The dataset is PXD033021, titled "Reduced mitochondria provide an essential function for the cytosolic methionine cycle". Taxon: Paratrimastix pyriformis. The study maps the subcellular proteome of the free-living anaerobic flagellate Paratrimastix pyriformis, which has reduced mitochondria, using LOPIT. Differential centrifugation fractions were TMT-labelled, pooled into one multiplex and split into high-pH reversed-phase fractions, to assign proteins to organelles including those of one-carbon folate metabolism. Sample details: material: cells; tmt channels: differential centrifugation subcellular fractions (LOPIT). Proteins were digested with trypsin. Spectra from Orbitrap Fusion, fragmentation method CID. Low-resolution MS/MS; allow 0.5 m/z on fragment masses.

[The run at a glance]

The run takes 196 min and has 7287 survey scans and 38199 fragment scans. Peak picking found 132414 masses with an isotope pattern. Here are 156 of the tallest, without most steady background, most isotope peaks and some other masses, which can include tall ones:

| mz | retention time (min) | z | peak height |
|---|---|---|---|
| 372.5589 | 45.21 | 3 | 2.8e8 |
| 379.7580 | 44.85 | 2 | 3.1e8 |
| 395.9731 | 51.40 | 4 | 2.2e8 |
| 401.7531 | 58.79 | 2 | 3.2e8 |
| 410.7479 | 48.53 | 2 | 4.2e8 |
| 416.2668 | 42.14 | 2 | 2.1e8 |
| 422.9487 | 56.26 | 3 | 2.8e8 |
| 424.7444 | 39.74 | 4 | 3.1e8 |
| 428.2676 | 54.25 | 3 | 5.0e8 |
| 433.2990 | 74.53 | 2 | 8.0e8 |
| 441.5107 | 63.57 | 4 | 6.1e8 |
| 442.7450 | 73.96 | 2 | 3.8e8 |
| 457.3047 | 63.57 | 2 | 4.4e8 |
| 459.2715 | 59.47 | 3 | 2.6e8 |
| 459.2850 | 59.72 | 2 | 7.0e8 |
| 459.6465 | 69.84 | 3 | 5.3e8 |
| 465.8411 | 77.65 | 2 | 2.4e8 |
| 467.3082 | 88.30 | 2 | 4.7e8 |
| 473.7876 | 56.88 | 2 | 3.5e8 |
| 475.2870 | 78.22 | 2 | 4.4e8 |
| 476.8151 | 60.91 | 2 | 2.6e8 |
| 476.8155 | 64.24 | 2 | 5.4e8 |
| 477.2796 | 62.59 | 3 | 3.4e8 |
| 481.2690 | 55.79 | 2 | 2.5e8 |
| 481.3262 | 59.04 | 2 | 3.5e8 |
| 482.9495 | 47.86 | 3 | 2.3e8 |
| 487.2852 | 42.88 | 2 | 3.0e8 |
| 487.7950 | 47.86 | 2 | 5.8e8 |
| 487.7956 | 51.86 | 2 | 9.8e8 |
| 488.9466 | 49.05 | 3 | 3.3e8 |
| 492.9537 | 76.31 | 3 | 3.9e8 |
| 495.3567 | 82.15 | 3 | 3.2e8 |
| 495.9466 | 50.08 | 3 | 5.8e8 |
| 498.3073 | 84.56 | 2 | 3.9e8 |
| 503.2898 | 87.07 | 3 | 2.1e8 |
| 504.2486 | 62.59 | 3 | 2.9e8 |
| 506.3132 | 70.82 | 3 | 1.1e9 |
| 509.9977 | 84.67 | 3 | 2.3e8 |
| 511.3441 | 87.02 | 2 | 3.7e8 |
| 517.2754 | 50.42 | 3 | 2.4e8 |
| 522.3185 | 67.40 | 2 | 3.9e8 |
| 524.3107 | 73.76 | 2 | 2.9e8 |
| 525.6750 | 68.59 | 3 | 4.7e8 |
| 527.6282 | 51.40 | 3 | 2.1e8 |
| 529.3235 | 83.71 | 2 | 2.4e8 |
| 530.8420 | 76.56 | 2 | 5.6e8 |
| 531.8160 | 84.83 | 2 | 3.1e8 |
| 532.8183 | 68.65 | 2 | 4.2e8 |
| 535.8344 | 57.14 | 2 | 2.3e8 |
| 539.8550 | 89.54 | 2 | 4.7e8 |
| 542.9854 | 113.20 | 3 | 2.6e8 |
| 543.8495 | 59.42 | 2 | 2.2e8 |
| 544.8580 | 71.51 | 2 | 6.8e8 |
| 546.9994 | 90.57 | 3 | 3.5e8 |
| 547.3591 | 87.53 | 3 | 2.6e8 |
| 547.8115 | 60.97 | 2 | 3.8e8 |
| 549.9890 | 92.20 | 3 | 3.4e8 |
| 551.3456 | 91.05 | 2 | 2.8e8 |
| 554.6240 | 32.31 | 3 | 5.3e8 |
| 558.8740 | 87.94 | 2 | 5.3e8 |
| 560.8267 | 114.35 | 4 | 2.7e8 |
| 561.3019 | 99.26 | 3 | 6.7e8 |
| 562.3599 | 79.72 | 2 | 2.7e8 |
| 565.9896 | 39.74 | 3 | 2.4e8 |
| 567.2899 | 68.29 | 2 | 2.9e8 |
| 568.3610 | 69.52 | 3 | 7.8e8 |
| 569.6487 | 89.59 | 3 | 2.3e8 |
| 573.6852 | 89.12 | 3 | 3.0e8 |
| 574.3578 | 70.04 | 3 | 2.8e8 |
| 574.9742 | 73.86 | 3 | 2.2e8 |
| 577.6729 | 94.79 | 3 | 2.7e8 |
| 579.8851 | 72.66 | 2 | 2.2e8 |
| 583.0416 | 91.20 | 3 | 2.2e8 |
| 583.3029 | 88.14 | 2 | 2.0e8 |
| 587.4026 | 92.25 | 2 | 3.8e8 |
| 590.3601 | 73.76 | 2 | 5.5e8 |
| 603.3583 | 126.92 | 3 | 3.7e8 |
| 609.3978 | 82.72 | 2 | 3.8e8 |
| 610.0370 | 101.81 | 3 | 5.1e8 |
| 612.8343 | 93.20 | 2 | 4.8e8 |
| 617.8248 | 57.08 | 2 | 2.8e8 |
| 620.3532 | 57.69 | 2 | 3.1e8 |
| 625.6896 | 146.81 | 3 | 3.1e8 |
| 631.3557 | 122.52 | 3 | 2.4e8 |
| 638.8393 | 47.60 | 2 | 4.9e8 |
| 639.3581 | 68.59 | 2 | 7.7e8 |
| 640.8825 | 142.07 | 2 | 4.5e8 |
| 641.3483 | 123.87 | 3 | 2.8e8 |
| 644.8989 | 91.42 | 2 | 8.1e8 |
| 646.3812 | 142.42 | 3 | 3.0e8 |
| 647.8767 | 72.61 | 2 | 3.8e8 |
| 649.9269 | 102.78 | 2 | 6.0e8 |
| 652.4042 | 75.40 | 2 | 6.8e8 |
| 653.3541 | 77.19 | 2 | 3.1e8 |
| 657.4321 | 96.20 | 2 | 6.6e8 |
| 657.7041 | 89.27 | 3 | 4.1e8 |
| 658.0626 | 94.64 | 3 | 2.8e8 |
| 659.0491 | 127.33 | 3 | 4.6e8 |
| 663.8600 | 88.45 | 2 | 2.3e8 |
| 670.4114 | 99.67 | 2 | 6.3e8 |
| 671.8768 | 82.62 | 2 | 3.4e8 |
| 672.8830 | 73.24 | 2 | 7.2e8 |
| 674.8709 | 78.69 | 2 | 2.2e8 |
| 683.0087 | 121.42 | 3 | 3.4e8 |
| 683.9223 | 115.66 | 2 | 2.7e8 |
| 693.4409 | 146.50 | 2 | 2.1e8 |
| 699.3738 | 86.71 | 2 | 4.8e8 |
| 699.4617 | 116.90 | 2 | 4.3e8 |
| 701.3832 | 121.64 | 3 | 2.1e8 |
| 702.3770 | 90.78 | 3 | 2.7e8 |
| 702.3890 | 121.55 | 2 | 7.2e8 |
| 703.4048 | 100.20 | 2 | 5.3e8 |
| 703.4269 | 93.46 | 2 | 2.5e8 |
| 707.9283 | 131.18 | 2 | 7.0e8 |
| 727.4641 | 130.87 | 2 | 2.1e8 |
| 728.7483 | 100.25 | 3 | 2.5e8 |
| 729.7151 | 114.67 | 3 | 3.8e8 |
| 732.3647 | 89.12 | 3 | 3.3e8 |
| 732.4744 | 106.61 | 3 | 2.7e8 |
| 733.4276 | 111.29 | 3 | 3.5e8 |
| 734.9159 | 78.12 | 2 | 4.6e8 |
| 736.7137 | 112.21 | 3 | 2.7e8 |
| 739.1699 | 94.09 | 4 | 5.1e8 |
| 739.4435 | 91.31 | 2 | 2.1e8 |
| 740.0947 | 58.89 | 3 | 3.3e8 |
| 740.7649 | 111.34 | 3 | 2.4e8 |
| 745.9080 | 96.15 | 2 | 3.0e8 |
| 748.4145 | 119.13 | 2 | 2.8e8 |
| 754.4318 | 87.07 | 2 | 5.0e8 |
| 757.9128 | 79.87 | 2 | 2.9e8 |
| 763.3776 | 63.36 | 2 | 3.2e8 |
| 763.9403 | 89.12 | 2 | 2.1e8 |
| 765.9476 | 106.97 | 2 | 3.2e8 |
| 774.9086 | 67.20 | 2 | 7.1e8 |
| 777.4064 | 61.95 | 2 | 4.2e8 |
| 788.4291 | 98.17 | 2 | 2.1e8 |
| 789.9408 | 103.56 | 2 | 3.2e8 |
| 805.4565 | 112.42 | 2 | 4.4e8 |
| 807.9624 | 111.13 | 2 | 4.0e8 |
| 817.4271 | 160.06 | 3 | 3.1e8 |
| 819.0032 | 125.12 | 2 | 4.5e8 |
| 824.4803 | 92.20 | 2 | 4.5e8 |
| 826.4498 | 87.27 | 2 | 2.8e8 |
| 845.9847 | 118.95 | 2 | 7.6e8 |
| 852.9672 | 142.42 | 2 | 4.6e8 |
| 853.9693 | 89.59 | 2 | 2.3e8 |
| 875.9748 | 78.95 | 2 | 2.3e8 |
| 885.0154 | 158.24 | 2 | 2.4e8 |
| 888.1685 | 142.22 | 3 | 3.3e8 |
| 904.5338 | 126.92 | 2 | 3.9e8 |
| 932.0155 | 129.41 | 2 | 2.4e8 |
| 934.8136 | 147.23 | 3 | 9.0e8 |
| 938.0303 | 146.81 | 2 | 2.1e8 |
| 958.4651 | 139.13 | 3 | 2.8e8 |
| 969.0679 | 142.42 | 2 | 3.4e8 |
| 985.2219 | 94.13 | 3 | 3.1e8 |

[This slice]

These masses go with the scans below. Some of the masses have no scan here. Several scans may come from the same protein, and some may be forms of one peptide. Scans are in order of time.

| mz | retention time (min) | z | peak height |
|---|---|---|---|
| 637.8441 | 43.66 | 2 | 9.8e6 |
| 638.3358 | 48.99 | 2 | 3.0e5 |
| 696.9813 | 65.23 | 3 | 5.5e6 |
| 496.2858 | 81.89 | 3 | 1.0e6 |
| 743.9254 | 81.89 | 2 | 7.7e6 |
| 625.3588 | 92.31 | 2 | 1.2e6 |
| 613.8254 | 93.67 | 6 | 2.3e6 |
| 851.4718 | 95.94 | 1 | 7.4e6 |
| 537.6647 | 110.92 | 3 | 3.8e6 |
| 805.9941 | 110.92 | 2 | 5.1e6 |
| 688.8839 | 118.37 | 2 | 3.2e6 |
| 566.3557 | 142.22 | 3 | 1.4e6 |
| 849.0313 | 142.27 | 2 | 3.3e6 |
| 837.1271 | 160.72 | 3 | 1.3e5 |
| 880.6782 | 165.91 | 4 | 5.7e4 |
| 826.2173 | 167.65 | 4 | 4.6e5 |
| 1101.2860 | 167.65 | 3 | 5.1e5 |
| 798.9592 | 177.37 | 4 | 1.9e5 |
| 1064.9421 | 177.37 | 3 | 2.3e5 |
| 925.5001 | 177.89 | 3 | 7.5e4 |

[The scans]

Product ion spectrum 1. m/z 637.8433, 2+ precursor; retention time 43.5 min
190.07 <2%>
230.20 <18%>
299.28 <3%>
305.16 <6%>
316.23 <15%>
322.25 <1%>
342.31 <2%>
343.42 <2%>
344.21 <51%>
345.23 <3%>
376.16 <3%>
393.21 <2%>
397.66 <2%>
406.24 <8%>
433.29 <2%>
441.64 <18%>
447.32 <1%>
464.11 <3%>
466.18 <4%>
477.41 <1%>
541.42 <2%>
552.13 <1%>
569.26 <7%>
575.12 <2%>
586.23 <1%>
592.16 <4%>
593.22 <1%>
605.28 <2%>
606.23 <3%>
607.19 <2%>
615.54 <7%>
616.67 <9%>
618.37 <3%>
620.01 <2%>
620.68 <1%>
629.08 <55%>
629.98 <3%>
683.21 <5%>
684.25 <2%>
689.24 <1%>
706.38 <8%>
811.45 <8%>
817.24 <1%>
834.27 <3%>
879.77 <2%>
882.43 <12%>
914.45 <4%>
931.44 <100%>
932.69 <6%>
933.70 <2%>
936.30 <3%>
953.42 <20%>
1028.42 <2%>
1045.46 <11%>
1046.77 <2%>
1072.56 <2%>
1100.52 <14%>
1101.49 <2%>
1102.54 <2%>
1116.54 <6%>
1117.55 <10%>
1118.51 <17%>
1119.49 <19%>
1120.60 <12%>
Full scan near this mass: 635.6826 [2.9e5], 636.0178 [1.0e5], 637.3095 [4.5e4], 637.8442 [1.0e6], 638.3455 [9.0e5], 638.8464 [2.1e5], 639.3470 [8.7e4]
Peaks accounted for: 305.16 -> y2-17, 316.23 -> a1, 344.21 -> b1, 376.16 -> y3-17, 393.21 -> y3, 464.11 -> y4, 466.18 -> y8(2+), 569.26 -> b3, 592.16 -> y5, 593.22 -> y5 iso1, 629.08 -> p-18(2+), 683.21 -> b4, 684.25 -> b4 iso1, 706.38 -> y6, 811.45 -> b5, 834.27 -> y7, 882.43 -> b6, 914.45 -> y8-17, 931.44 -> y8, 953.42 -> b7, 1100.52 -> b8, 1101.49 -> b8 iso1
Peptide: [TMT6plex]-NPQNQAAFR
Conf.: almost certain, 99%
Other possibilities: -
Source protein: Uncharacterized protein (PAPYR_10154, A0ABQ8U6N1)

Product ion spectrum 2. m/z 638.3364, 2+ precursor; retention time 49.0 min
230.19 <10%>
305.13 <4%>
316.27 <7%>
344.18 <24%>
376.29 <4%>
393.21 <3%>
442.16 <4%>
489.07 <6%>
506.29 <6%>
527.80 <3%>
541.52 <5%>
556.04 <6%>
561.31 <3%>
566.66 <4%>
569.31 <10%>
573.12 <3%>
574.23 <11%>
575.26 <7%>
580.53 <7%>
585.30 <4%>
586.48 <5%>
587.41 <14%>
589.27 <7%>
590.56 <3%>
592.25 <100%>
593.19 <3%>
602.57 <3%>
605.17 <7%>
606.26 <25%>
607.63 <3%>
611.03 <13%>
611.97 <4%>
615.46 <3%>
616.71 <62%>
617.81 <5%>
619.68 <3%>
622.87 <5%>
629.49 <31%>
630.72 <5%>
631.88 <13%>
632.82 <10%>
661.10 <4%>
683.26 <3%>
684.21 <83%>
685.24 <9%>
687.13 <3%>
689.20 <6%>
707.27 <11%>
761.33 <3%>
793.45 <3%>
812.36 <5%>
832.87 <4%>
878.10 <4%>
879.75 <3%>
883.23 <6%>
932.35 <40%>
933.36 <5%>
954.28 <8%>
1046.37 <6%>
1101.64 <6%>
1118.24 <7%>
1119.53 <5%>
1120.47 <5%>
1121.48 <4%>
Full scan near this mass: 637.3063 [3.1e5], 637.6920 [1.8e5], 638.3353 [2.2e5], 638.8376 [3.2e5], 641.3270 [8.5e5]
Relative to scan 1, this peptide measures about 0.99 Da heavier. Shared peaks include that scan's b1, b3, y3 and y5.
Peaks accounted for: 305.13 -> y2-17, 316.27 -> a1, 344.18 -> b1, 393.21 -> y3, 569.31 -> b3, 574.23 -> y5-18, 592.25 -> y5, 593.19 -> y5 iso1, 629.49 -> p-18(2+), 684.21 -> b4, 685.24 -> b4 iso1, 707.27 -> y6, 812.36 -> b5, 883.23 -> b6, 932.35 -> y8, 933.36 -> y8 iso1, 954.28 -> b7, 1101.64 -> b8
Peptide: [TMT6plex]-NPQN[Deamidated]QAAFR
Conf.: almost certain, 98%
Other possibilities: -
Source protein: Uncharacterized protein (PAPYR_10154, A0ABQ8U6N1)

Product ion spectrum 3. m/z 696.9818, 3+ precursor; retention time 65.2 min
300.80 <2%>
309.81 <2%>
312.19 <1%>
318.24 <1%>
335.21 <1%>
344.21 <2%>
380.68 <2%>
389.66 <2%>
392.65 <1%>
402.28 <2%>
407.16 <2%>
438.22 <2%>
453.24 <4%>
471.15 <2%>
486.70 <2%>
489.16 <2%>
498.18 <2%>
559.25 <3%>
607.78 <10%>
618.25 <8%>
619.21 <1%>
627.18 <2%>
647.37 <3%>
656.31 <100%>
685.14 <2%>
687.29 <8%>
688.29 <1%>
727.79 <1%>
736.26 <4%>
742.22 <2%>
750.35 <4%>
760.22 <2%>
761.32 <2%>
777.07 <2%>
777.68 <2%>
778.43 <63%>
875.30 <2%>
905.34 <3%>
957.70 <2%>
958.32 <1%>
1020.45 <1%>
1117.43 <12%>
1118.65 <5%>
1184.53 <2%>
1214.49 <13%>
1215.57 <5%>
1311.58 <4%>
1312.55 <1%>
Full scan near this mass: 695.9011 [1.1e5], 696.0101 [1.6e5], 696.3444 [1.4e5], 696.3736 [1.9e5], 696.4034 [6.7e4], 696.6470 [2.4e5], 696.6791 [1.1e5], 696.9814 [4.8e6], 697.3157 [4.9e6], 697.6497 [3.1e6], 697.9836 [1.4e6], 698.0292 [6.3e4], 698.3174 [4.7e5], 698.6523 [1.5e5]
Peaks accounted for: 402.28 -> b2, 453.24 -> y6(2+), 486.70 -> b7(2+), 489.16 -> b3, 559.25 -> y8(2+), 607.78 -> y9(2+), 618.25 -> b4, 619.21 -> b4 iso1, 647.37 -> y10-18(2+), 656.31 -> y10(2+), 736.26 -> y11(2+), 750.35 -> a5, 778.43 -> b5, 875.30 -> b6, 905.34 -> y6, 1117.43 -> y8, 1184.53 -> b9, 1214.49 -> y9, 1215.57 -> y9 iso1, 1311.58 -> y10, 1312.55 -> y10 iso1
Peptide: [TMT6plex]-TASEC[Carbamidomethyl]PPPDYDEWHR
Conf.: almost certain, 99%
Other possibilities: -
Source protein: Uncharacterized protein (PAPYR_10154, A0ABQ8U6N1)

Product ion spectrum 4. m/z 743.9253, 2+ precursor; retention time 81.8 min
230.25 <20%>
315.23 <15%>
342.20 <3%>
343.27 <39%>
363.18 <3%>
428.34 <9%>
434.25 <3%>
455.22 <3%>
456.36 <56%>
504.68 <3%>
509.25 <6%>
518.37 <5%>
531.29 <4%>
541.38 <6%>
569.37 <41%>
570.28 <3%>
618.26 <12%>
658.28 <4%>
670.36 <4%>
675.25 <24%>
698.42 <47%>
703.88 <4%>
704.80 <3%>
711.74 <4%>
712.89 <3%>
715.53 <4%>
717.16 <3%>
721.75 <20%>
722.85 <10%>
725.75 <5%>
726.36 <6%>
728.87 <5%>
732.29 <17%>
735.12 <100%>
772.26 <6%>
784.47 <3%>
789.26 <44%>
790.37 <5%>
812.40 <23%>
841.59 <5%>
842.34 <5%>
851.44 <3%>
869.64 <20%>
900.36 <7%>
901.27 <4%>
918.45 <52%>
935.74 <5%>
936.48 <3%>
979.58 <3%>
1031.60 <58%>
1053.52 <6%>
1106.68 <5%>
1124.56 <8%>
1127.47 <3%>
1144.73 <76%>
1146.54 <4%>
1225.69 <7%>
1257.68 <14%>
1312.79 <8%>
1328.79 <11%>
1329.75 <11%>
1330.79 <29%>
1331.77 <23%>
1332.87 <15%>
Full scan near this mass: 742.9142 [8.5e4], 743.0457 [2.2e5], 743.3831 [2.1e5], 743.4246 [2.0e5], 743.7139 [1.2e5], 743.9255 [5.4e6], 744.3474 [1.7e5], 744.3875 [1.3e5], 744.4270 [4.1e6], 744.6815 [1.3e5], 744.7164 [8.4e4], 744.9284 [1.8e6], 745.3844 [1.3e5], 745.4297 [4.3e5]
Peaks accounted for: 315.23 -> a1, 343.27 -> b1, 363.18 -> y3, 428.34 -> a2, 434.25 -> y4, 456.36 -> b2, 541.38 -> a3, 569.37 -> b3, 570.28 -> b3 iso1, 618.26 -> y6, 658.28 -> y7-17, 670.36 -> a4, 675.25 -> y7, 698.42 -> b4, 735.12 -> p-18(2+), 772.26 -> y8-17, 784.47 -> a5, 789.26 -> y8, 790.37 -> y8 iso1, 812.40 -> b5, 841.59 -> a6, 851.44 -> b6-18, 869.64 -> b6, 900.36 -> y9-18, 901.27 -> y9-18 iso1, 918.45 -> y9, 1031.60 -> y10, 1053.52 -> b8, 1106.68 -> b9-18, 1124.56 -> b9, 1127.47 -> y11-17, 1144.73 -> y11, 1225.69 -> b10, 1312.79 -> b11
Peptide: [TMT6plex]-LLIENGPSATSR
Conf.: almost certain, 99%
Other possibilities: -
Source protein: Uncharacterized protein (PAPYR_10154, A0ABQ8U6N1)

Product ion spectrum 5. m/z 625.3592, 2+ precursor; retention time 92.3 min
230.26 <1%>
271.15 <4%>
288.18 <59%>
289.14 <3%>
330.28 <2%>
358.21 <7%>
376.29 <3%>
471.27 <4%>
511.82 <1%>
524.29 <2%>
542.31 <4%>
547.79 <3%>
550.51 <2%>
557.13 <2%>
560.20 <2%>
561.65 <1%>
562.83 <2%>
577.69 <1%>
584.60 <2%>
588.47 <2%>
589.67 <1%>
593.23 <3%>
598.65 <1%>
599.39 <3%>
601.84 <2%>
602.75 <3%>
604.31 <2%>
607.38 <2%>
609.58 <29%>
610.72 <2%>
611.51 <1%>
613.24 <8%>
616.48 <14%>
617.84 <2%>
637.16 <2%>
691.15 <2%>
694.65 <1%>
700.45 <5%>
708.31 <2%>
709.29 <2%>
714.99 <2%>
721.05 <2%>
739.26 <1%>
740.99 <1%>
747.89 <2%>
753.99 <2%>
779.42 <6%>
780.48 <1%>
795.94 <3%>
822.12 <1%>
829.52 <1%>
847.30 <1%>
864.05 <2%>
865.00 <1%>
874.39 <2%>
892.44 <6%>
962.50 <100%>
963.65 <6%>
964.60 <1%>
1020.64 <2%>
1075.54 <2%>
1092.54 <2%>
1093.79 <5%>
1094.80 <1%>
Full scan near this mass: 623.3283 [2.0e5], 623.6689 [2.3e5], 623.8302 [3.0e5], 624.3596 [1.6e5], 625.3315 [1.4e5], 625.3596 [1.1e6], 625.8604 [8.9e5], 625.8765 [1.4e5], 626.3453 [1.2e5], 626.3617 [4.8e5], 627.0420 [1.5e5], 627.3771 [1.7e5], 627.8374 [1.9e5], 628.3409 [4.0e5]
Peaks accounted for: 271.15 -> y2-17, 288.18 -> y2, 330.28 -> a1, 358.21 -> b1, 471.27 -> b2, 524.29 -> b3-18, 542.31 -> b3, 613.24 -> b4, 616.48 -> p-18(2+), 700.45 -> b5, 708.31 -> y6, 779.42 -> y7, 780.48 -> y7 iso1, 892.44 -> y8, 962.50 -> b7, 963.65 -> b7 iso1
Peptide: [TMT6plex]-QIAASFDLR
Conf.: almost certain, 99%
Other possibilities: -
Source protein: Farnesyl pyrophosphate synthase (PAPYR_1924, A0ABQ8UW48)

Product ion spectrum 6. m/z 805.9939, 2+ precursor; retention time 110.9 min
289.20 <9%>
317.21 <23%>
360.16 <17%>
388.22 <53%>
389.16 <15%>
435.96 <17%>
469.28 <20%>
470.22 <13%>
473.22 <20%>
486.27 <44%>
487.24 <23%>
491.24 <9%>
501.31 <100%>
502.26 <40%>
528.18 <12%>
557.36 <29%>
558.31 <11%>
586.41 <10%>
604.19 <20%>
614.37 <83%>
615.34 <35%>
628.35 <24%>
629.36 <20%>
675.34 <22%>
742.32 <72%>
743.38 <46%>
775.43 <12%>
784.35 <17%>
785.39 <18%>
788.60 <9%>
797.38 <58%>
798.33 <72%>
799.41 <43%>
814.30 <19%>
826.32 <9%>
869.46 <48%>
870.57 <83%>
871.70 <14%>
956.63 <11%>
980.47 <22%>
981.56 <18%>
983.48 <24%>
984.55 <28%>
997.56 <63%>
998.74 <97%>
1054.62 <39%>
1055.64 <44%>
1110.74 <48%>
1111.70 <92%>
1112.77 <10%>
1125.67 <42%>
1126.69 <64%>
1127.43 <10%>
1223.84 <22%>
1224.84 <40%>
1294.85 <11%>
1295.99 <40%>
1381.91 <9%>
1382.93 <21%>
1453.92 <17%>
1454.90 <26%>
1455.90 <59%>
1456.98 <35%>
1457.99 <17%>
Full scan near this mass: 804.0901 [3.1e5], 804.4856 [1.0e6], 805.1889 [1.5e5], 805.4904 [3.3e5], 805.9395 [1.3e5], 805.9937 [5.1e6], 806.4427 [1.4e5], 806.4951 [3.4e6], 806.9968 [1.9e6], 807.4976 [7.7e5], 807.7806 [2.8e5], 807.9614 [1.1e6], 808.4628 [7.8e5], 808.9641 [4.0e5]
Peaks accounted for: 289.20 -> a1, 317.21 -> b1, 360.16 -> a2, 388.22 -> b2, 469.28 -> y4-17, 473.22 -> a3, 486.27 -> y4, 501.31 -> b3, 502.26 -> b3 iso1, 557.36 -> y5, 558.31 -> y5 iso1, 586.41 -> a4, 614.37 -> b4, 615.34 -> b4 iso1, 628.35 -> y6, 742.32 -> b5, 798.33 -> y8, 799.41 -> y8 iso1, 869.46 -> y9, 870.57 -> b7, 871.70 -> b7 iso1, 983.48 -> b8, 997.56 -> y10, 1054.62 -> b9, 1110.74 -> y11, 1125.67 -> b10, 1223.84 -> y12, 1294.85 -> y13
Peptide: [TMT6plex]-SALIQAGLAAPLTR
Conf.: almost certain, 99%
Other possibilities: -
Source protein: Uncharacterized protein (PAPYR_10154, A0ABQ8U6N1)

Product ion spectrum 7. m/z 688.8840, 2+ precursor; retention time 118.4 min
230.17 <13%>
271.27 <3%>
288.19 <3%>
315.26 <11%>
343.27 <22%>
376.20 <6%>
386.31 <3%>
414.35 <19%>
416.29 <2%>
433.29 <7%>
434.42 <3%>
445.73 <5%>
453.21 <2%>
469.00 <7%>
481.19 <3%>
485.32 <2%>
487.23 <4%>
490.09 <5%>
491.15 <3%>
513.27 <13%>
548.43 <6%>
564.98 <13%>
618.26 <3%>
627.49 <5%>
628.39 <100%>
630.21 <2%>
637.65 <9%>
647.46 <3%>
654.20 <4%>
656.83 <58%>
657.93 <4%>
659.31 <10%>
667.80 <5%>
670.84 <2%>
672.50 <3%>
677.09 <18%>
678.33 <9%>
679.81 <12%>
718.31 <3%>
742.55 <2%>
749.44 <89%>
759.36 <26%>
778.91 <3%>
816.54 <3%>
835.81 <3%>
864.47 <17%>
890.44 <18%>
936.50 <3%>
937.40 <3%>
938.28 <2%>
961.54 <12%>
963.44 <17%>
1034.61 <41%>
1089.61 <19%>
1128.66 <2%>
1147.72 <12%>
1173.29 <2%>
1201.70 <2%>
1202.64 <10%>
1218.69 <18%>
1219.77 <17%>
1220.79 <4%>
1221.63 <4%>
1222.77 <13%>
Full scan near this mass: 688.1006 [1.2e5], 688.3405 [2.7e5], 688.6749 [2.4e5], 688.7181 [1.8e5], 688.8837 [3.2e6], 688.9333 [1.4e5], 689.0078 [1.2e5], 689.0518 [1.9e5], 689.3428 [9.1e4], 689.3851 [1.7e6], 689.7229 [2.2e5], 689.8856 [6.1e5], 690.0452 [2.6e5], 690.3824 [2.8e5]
Peaks accounted for: 271.27 -> y2-17, 288.19 -> y2, 315.26 -> a1, 343.27 -> b1, 386.31 -> a2, 414.35 -> b2, 416.29 -> y3, 485.32 -> a3, 487.23 -> y4, 513.27 -> b3, 618.26 -> y5, 628.39 -> b4, 679.81 -> p-18(2+), 749.44 -> y6, 759.36 -> b5, 864.47 -> y7, 890.44 -> b6, 961.54 -> b7, 963.44 -> y8, 1034.61 -> y9, 1089.61 -> b8, 1202.64 -> b9
Peptide: [TMT6plex]-LAVDMMAQLR
Conf.: almost certain, 99%
Other possibilities: -
Source protein: Alpha-1,3/1,6-mannosyltransferase ALG2 (PAPYR_3343, A0ABQ8UMC4)

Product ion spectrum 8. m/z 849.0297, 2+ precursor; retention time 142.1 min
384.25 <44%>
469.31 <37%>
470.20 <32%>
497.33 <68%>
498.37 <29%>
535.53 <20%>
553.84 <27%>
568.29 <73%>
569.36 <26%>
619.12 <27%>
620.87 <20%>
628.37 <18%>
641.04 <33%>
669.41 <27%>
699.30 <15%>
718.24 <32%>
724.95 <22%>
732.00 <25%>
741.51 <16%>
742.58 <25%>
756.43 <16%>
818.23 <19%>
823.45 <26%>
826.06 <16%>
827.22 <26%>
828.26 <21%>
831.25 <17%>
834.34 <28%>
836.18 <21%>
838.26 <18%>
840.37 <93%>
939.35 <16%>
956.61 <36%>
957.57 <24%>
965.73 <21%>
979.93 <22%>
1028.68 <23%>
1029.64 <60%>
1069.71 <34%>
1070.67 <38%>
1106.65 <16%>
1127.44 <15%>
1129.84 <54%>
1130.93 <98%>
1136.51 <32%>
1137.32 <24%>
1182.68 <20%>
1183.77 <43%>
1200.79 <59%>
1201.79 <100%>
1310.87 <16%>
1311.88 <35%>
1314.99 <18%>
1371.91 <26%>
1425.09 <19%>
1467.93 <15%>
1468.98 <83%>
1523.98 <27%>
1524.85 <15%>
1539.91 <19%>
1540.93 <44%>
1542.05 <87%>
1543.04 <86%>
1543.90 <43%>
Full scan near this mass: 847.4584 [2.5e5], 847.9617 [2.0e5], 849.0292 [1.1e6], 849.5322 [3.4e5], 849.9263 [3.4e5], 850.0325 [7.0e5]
Peaks accounted for: 384.25 -> b2, 469.31 -> a3, 497.33 -> b3, 568.29 -> b4, 569.36 -> b4 iso1, 628.37 -> y6, 669.41 -> b5, 741.51 -> y7, 756.43 -> b6, 840.37 -> p-18(2+), 956.61 -> b8, 957.57 -> b8 iso1, 1028.68 -> y10, 1069.71 -> b9, 1129.84 -> y11, 1182.68 -> b10, 1200.79 -> y12, 1310.87 -> b12
Peptide: [TMT6plex]-PGLATSSLLLGAIVR
Conf.: almost certain, 99%
Other possibilities: -
Source protein: Uncharacterized protein (PAPYR_10154, A0ABQ8U6N1)

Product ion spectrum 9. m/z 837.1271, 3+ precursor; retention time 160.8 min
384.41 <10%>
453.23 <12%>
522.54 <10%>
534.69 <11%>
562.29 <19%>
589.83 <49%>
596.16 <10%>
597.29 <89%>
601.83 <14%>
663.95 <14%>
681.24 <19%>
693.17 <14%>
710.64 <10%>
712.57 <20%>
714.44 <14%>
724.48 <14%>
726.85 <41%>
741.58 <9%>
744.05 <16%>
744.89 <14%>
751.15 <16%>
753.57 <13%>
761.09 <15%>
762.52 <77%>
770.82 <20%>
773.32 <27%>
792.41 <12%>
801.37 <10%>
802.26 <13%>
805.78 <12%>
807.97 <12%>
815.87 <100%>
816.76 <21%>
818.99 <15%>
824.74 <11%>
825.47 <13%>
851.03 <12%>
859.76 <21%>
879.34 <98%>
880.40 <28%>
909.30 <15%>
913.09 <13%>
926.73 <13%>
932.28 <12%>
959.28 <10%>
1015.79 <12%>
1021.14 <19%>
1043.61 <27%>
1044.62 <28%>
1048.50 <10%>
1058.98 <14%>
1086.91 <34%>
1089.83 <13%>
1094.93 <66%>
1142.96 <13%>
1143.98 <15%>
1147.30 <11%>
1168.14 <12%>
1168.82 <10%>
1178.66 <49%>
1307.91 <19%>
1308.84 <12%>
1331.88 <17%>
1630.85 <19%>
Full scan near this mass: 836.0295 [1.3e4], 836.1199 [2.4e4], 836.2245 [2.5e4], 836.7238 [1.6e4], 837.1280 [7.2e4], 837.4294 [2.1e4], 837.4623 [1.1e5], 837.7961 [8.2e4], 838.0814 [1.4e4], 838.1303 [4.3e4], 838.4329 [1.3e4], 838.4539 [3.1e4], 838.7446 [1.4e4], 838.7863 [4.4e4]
Peaks accounted for: 589.83 -> y9(2+), 597.29 -> b4, 601.83 -> b10(2+), 815.87 -> y13(2+), 879.34 -> b7, 880.40 -> b7 iso1, 1021.14 -> y17(2+), 1094.93 -> b18(2+), 1168.14 -> b19(2+), 1178.66 -> y9, 1331.88 -> b11, 1630.85 -> y13
Peptide: [TMT6plex]-AAPQPGQPILQ[Deamidated]PFELEQLFR
Conf.: highly likely, 90%
Other possibilities: -
Source protein: Uncharacterized protein (PAPYR_10154, A0ABQ8U6N1)

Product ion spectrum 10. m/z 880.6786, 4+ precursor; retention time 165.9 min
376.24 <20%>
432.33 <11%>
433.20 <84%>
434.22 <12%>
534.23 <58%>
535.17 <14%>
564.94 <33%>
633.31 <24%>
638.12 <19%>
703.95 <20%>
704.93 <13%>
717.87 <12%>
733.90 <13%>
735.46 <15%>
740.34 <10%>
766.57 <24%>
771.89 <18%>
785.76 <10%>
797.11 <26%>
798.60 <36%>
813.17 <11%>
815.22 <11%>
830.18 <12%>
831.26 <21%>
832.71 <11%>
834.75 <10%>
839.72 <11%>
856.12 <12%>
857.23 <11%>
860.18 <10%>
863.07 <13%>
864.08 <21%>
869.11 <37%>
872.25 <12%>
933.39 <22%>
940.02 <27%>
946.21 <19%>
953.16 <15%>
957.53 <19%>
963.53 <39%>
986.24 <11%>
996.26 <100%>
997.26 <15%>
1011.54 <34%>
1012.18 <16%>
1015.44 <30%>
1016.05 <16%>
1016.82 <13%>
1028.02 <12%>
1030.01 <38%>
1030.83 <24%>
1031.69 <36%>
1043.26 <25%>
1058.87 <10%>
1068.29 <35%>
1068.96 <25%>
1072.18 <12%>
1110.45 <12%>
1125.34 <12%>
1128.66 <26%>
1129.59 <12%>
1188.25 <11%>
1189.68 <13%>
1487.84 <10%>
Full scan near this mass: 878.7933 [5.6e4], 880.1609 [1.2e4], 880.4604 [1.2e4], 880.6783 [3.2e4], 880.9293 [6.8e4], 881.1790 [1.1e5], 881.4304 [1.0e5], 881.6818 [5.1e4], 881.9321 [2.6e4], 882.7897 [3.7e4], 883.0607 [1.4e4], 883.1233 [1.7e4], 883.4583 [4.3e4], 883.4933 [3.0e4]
Peaks accounted for: 376.24 -> y1, 433.20 -> y2, 434.22 -> y2 iso1, 534.23 -> y3, 535.17 -> y3 iso1, 564.94 -> b8(2+), 633.31 -> y4, 815.22 -> y13(2+), 946.21 -> b14(2+), 1011.54 -> b15(2+), 1015.44 -> b7, 1058.87 -> y17(2+), 1068.29 -> b16(2+), 1110.45 -> y9, 1128.66 -> b8, 1129.59 -> b8 iso1
Peptide: [TMT6plex]-LC[Carbamidomethyl]NDLGILFQEQDDMLDC[Carbamidomethyl]YGDAAVTGK[TMT6plex]
Conf.: highly likely, 90%
Other possibilities: -
Source protein: Farnesyl pyrophosphate synthase (PAPYR_1924, A0ABQ8UW48)

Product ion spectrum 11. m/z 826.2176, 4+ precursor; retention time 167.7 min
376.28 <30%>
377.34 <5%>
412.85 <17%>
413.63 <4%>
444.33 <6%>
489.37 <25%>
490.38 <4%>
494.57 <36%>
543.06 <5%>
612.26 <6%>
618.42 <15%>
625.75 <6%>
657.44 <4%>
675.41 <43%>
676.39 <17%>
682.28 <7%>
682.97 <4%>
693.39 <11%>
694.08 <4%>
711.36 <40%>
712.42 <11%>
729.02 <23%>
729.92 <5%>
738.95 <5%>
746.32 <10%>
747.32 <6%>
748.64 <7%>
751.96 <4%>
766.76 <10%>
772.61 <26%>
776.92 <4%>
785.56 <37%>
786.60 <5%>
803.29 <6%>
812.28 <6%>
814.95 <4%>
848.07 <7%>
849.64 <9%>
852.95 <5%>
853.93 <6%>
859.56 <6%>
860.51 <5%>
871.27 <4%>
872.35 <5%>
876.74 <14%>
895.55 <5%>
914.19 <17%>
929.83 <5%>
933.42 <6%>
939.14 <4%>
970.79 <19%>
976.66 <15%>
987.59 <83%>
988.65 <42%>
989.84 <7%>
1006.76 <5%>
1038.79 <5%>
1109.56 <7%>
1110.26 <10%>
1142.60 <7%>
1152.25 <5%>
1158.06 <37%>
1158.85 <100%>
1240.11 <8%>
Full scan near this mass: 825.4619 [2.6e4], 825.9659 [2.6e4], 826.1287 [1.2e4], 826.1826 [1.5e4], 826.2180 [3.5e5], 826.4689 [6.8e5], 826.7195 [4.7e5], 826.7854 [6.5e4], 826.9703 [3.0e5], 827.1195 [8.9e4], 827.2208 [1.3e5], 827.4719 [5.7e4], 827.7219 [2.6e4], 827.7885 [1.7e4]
Peaks accounted for: 376.28 -> y1, 377.34 -> y1 iso1, 412.85 -> b6(2+), 444.33 -> b2, 489.37 -> y2, 490.38 -> y2 iso1, 618.42 -> y3, 657.44 -> y4-18, 675.41 -> y4, 676.39 -> y4 iso1, 693.39 -> b5-18, 711.36 -> b5, 712.42 -> b5 iso1, 746.32 -> y5, 747.32 -> y5 iso1, 848.07 -> b14(2+), 859.56 -> y6, 987.59 -> b7, 988.65 -> b7 iso1, 1109.56 -> y19(2+), 1158.06 -> y20(2+), 1240.11 -> y21(2+)
Peptide: [TMT6plex]-TLPAVLYPPINSQAYTAVNEALAGELK[TMT6plex]
Conf.: highly likely, 90%
Other possibilities: -
Source protein: Alpha-1,3/1,6-mannosyltransferase ALG2 (PAPYR_3343, A0ABQ8UMC4)

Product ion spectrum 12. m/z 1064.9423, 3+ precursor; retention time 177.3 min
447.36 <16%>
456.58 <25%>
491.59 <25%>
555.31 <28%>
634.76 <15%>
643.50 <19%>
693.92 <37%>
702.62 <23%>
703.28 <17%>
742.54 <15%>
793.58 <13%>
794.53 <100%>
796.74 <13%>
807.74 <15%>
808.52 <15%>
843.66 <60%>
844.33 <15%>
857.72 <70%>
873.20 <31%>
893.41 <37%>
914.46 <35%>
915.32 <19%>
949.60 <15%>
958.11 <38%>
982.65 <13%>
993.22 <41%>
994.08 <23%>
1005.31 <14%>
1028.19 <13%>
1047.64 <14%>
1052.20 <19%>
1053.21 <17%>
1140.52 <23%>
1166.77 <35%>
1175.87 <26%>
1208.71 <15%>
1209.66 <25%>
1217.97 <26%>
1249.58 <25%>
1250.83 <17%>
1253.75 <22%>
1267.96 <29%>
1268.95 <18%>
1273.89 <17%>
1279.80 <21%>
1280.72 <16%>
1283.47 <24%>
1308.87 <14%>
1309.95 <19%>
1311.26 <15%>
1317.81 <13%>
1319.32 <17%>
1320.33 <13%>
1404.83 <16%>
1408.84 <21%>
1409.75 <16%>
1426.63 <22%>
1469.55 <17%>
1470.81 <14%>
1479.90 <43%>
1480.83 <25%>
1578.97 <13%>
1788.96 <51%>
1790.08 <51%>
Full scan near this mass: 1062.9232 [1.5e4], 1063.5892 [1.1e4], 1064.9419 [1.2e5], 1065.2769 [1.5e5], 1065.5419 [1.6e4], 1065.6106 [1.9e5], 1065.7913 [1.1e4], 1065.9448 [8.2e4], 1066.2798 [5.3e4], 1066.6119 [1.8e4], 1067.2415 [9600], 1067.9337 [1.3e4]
Peaks accounted for: 456.58 -> b2 or b6(2+), 555.31 -> b3 or y5-17, 703.28 -> b11(2+), 742.54 -> y7, 843.66 -> y8, 857.72 -> b14(2+), 893.41 -> b15(2+), 914.46 -> y9, 915.32 -> y9 iso1, 982.65 -> b7, 993.22 -> b17(2+), 1005.31 -> y19-18(2+), 1140.52 -> b19(2+), 1166.77 -> b9, 1175.87 -> b20(2+), 1208.71 -> y11, 1267.96 -> b10, 1268.95 -> b10 iso1, 1273.89 -> b22-18(2+), 1279.80 -> y12, 1280.72 -> y12 iso1, 1404.83 -> b11, 1408.84 -> y13, 1409.75 -> y13 iso1, 1479.90 -> y14, 1480.83 -> y14 iso1, 1578.97 -> y15, 1788.96 -> y17, 1790.08 -> y17 iso1
Peptide: [TMT6plex]-LLVNNQALATHPLVAEAFFATIGNLVAR
Conf.: almost certain, 99%
Other possibilities: -
Source protein: Uncharacterized protein (PAPYR_10154, A0ABQ8U6N1)

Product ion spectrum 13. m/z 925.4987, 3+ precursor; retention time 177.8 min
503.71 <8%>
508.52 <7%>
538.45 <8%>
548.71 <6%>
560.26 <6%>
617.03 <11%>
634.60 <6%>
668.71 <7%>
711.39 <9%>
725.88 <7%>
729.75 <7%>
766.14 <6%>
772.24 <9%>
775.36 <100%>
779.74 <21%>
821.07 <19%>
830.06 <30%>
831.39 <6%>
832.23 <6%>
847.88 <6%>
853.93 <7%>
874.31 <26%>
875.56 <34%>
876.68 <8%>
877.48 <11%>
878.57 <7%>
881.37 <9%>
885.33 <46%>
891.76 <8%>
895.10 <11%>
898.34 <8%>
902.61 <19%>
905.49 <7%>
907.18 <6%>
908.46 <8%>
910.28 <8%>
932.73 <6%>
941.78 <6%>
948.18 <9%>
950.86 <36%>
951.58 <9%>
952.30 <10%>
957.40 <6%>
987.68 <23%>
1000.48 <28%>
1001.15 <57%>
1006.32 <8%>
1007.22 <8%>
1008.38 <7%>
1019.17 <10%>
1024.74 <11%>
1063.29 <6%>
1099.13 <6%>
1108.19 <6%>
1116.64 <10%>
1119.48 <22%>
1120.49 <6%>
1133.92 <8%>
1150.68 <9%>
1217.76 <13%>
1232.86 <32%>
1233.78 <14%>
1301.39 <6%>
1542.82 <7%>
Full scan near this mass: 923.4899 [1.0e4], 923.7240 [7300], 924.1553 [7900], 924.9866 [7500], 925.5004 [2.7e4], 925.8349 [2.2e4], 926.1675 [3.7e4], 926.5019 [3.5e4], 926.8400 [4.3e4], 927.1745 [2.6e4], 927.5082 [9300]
Peaks accounted for: 617.03 -> b8(2+), 772.24 -> y14(2+), 775.36 -> y7, 779.74 -> b11(2+), 821.07 -> b12-18(2+), 830.06 -> b12(2+), 874.31 -> y8, 877.48 -> b5, 878.57 -> b5 iso1, 885.33 -> y16(2+), 950.86 -> b14(2+), 987.68 -> y9, 1000.48 -> b15(2+), 1006.32 -> y18(2+), 1116.64 -> y10, 1119.48 -> b7, 1120.49 -> b7 iso1, 1217.76 -> y11, 1232.86 -> b8, 1233.78 -> b8 iso1, 1542.82 -> y14
Peptide: [TMT6plex]-EQNYLEILPEVTEIVPVADFAR
Conf.: highly likely, 90%
Other possibilities: -
Source protein: HAD family phosphatase (PAPYR_1129, A0ABQ8UVP1)

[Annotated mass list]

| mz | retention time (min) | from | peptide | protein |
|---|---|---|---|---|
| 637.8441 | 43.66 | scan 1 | [TMT6plex]-NPQNQAAFR | Uncharacterized protein (A0ABQ8U6N1) |
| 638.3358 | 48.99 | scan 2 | [TMT6plex]-NPQN[Deamidated]QAAFR | Uncharacterized protein (A0ABQ8U6N1) |
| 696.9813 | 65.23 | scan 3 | [TMT6plex]-TASEC[Carbamidomethyl]PPPDYDEWHR | Uncharacterized protein (A0ABQ8U6N1) |
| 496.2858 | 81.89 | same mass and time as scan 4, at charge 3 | [TMT6plex]-LLIENGPSATSR | Uncharacterized protein (A0ABQ8U6N1) |
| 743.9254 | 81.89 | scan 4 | [TMT6plex]-LLIENGPSATSR | Uncharacterized protein (A0ABQ8U6N1) |
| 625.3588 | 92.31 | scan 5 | [TMT6plex]-QIAASFDLR | Farnesyl pyrophosphate synthase (A0ABQ8UW48) |
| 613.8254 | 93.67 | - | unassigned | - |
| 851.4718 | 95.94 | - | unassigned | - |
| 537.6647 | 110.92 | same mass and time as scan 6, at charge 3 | [TMT6plex]-SALIQAGLAAPLTR | Uncharacterized protein (A0ABQ8U6N1) |
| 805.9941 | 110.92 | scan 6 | [TMT6plex]-SALIQAGLAAPLTR | Uncharacterized protein (A0ABQ8U6N1) |
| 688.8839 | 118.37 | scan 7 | [TMT6plex]-LAVDMMAQLR | Alpha-1,3/1,6-mannosyltransferase ALG2 (A0ABQ8UMC4) |
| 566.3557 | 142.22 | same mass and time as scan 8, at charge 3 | [TMT6plex]-PGLATSSLLLGAIVR | Uncharacterized protein (A0ABQ8U6N1) |
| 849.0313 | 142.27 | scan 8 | [TMT6plex]-PGLATSSLLLGAIVR | Uncharacterized protein (A0ABQ8U6N1) |
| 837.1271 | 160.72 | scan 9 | [TMT6plex]-AAPQPGQPILQ[Deamidated]PFELEQLFR | Uncharacterized protein (A0ABQ8U6N1) |
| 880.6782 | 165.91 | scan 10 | [TMT6plex]-LC[Carbamidomethyl]NDLGILFQEQDDMLDC[Carbamidomethyl]YGDAAVTGK[TMT6plex] | Farnesyl pyrophosphate synthase (A0ABQ8UW48) |
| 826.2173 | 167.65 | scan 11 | [TMT6plex]-TLPAVLYPPINSQAYTAVNEALAGELK[TMT6plex] | Alpha-1,3/1,6-mannosyltransferase ALG2 (A0ABQ8UMC4) |
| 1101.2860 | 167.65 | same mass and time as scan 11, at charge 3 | [TMT6plex]-TLPAVLYPPINSQAYTAVNEALAGELK[TMT6plex] | Alpha-1,3/1,6-mannosyltransferase ALG2 (A0ABQ8UMC4) |
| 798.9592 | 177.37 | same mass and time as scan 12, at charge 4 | [TMT6plex]-LLVNNQALATHPLVAEAFFATIGNLVAR | Uncharacterized protein (A0ABQ8U6N1) |
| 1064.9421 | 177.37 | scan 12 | [TMT6plex]-LLVNNQALATHPLVAEAFFATIGNLVAR | Uncharacterized protein (A0ABQ8U6N1) |
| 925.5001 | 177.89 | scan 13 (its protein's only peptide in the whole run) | [TMT6plex]-EQNYLEILPEVTEIVPVADFAR | HAD family phosphatase (A0ABQ8UVP1) (rests on one peptide) |

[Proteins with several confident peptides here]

- Scans 1, 2, 3, 4, 6, 8, 9 and 12: 7 peptides of Uncharacterized protein (PAPYR_10154, A0ABQ8U6N1). These scans cover residues 35-49, 103-128, 260-296, 313-327 and 350-369 of its 371 residues.
- Scans 5 and 10: 2 peptides of Farnesyl pyrophosphate synthase (PAPYR_1924, A0ABQ8UW48). These scans cover residues 68-76 and 263-289 of its 454 residues.
- Scans 7 and 11: 2 peptides of Alpha-1,3/1,6-mannosyltransferase ALG2 (PAPYR_3343, A0ABQ8UMC4). These scans cover residues 178-204 and 238-247 of its 555 residues.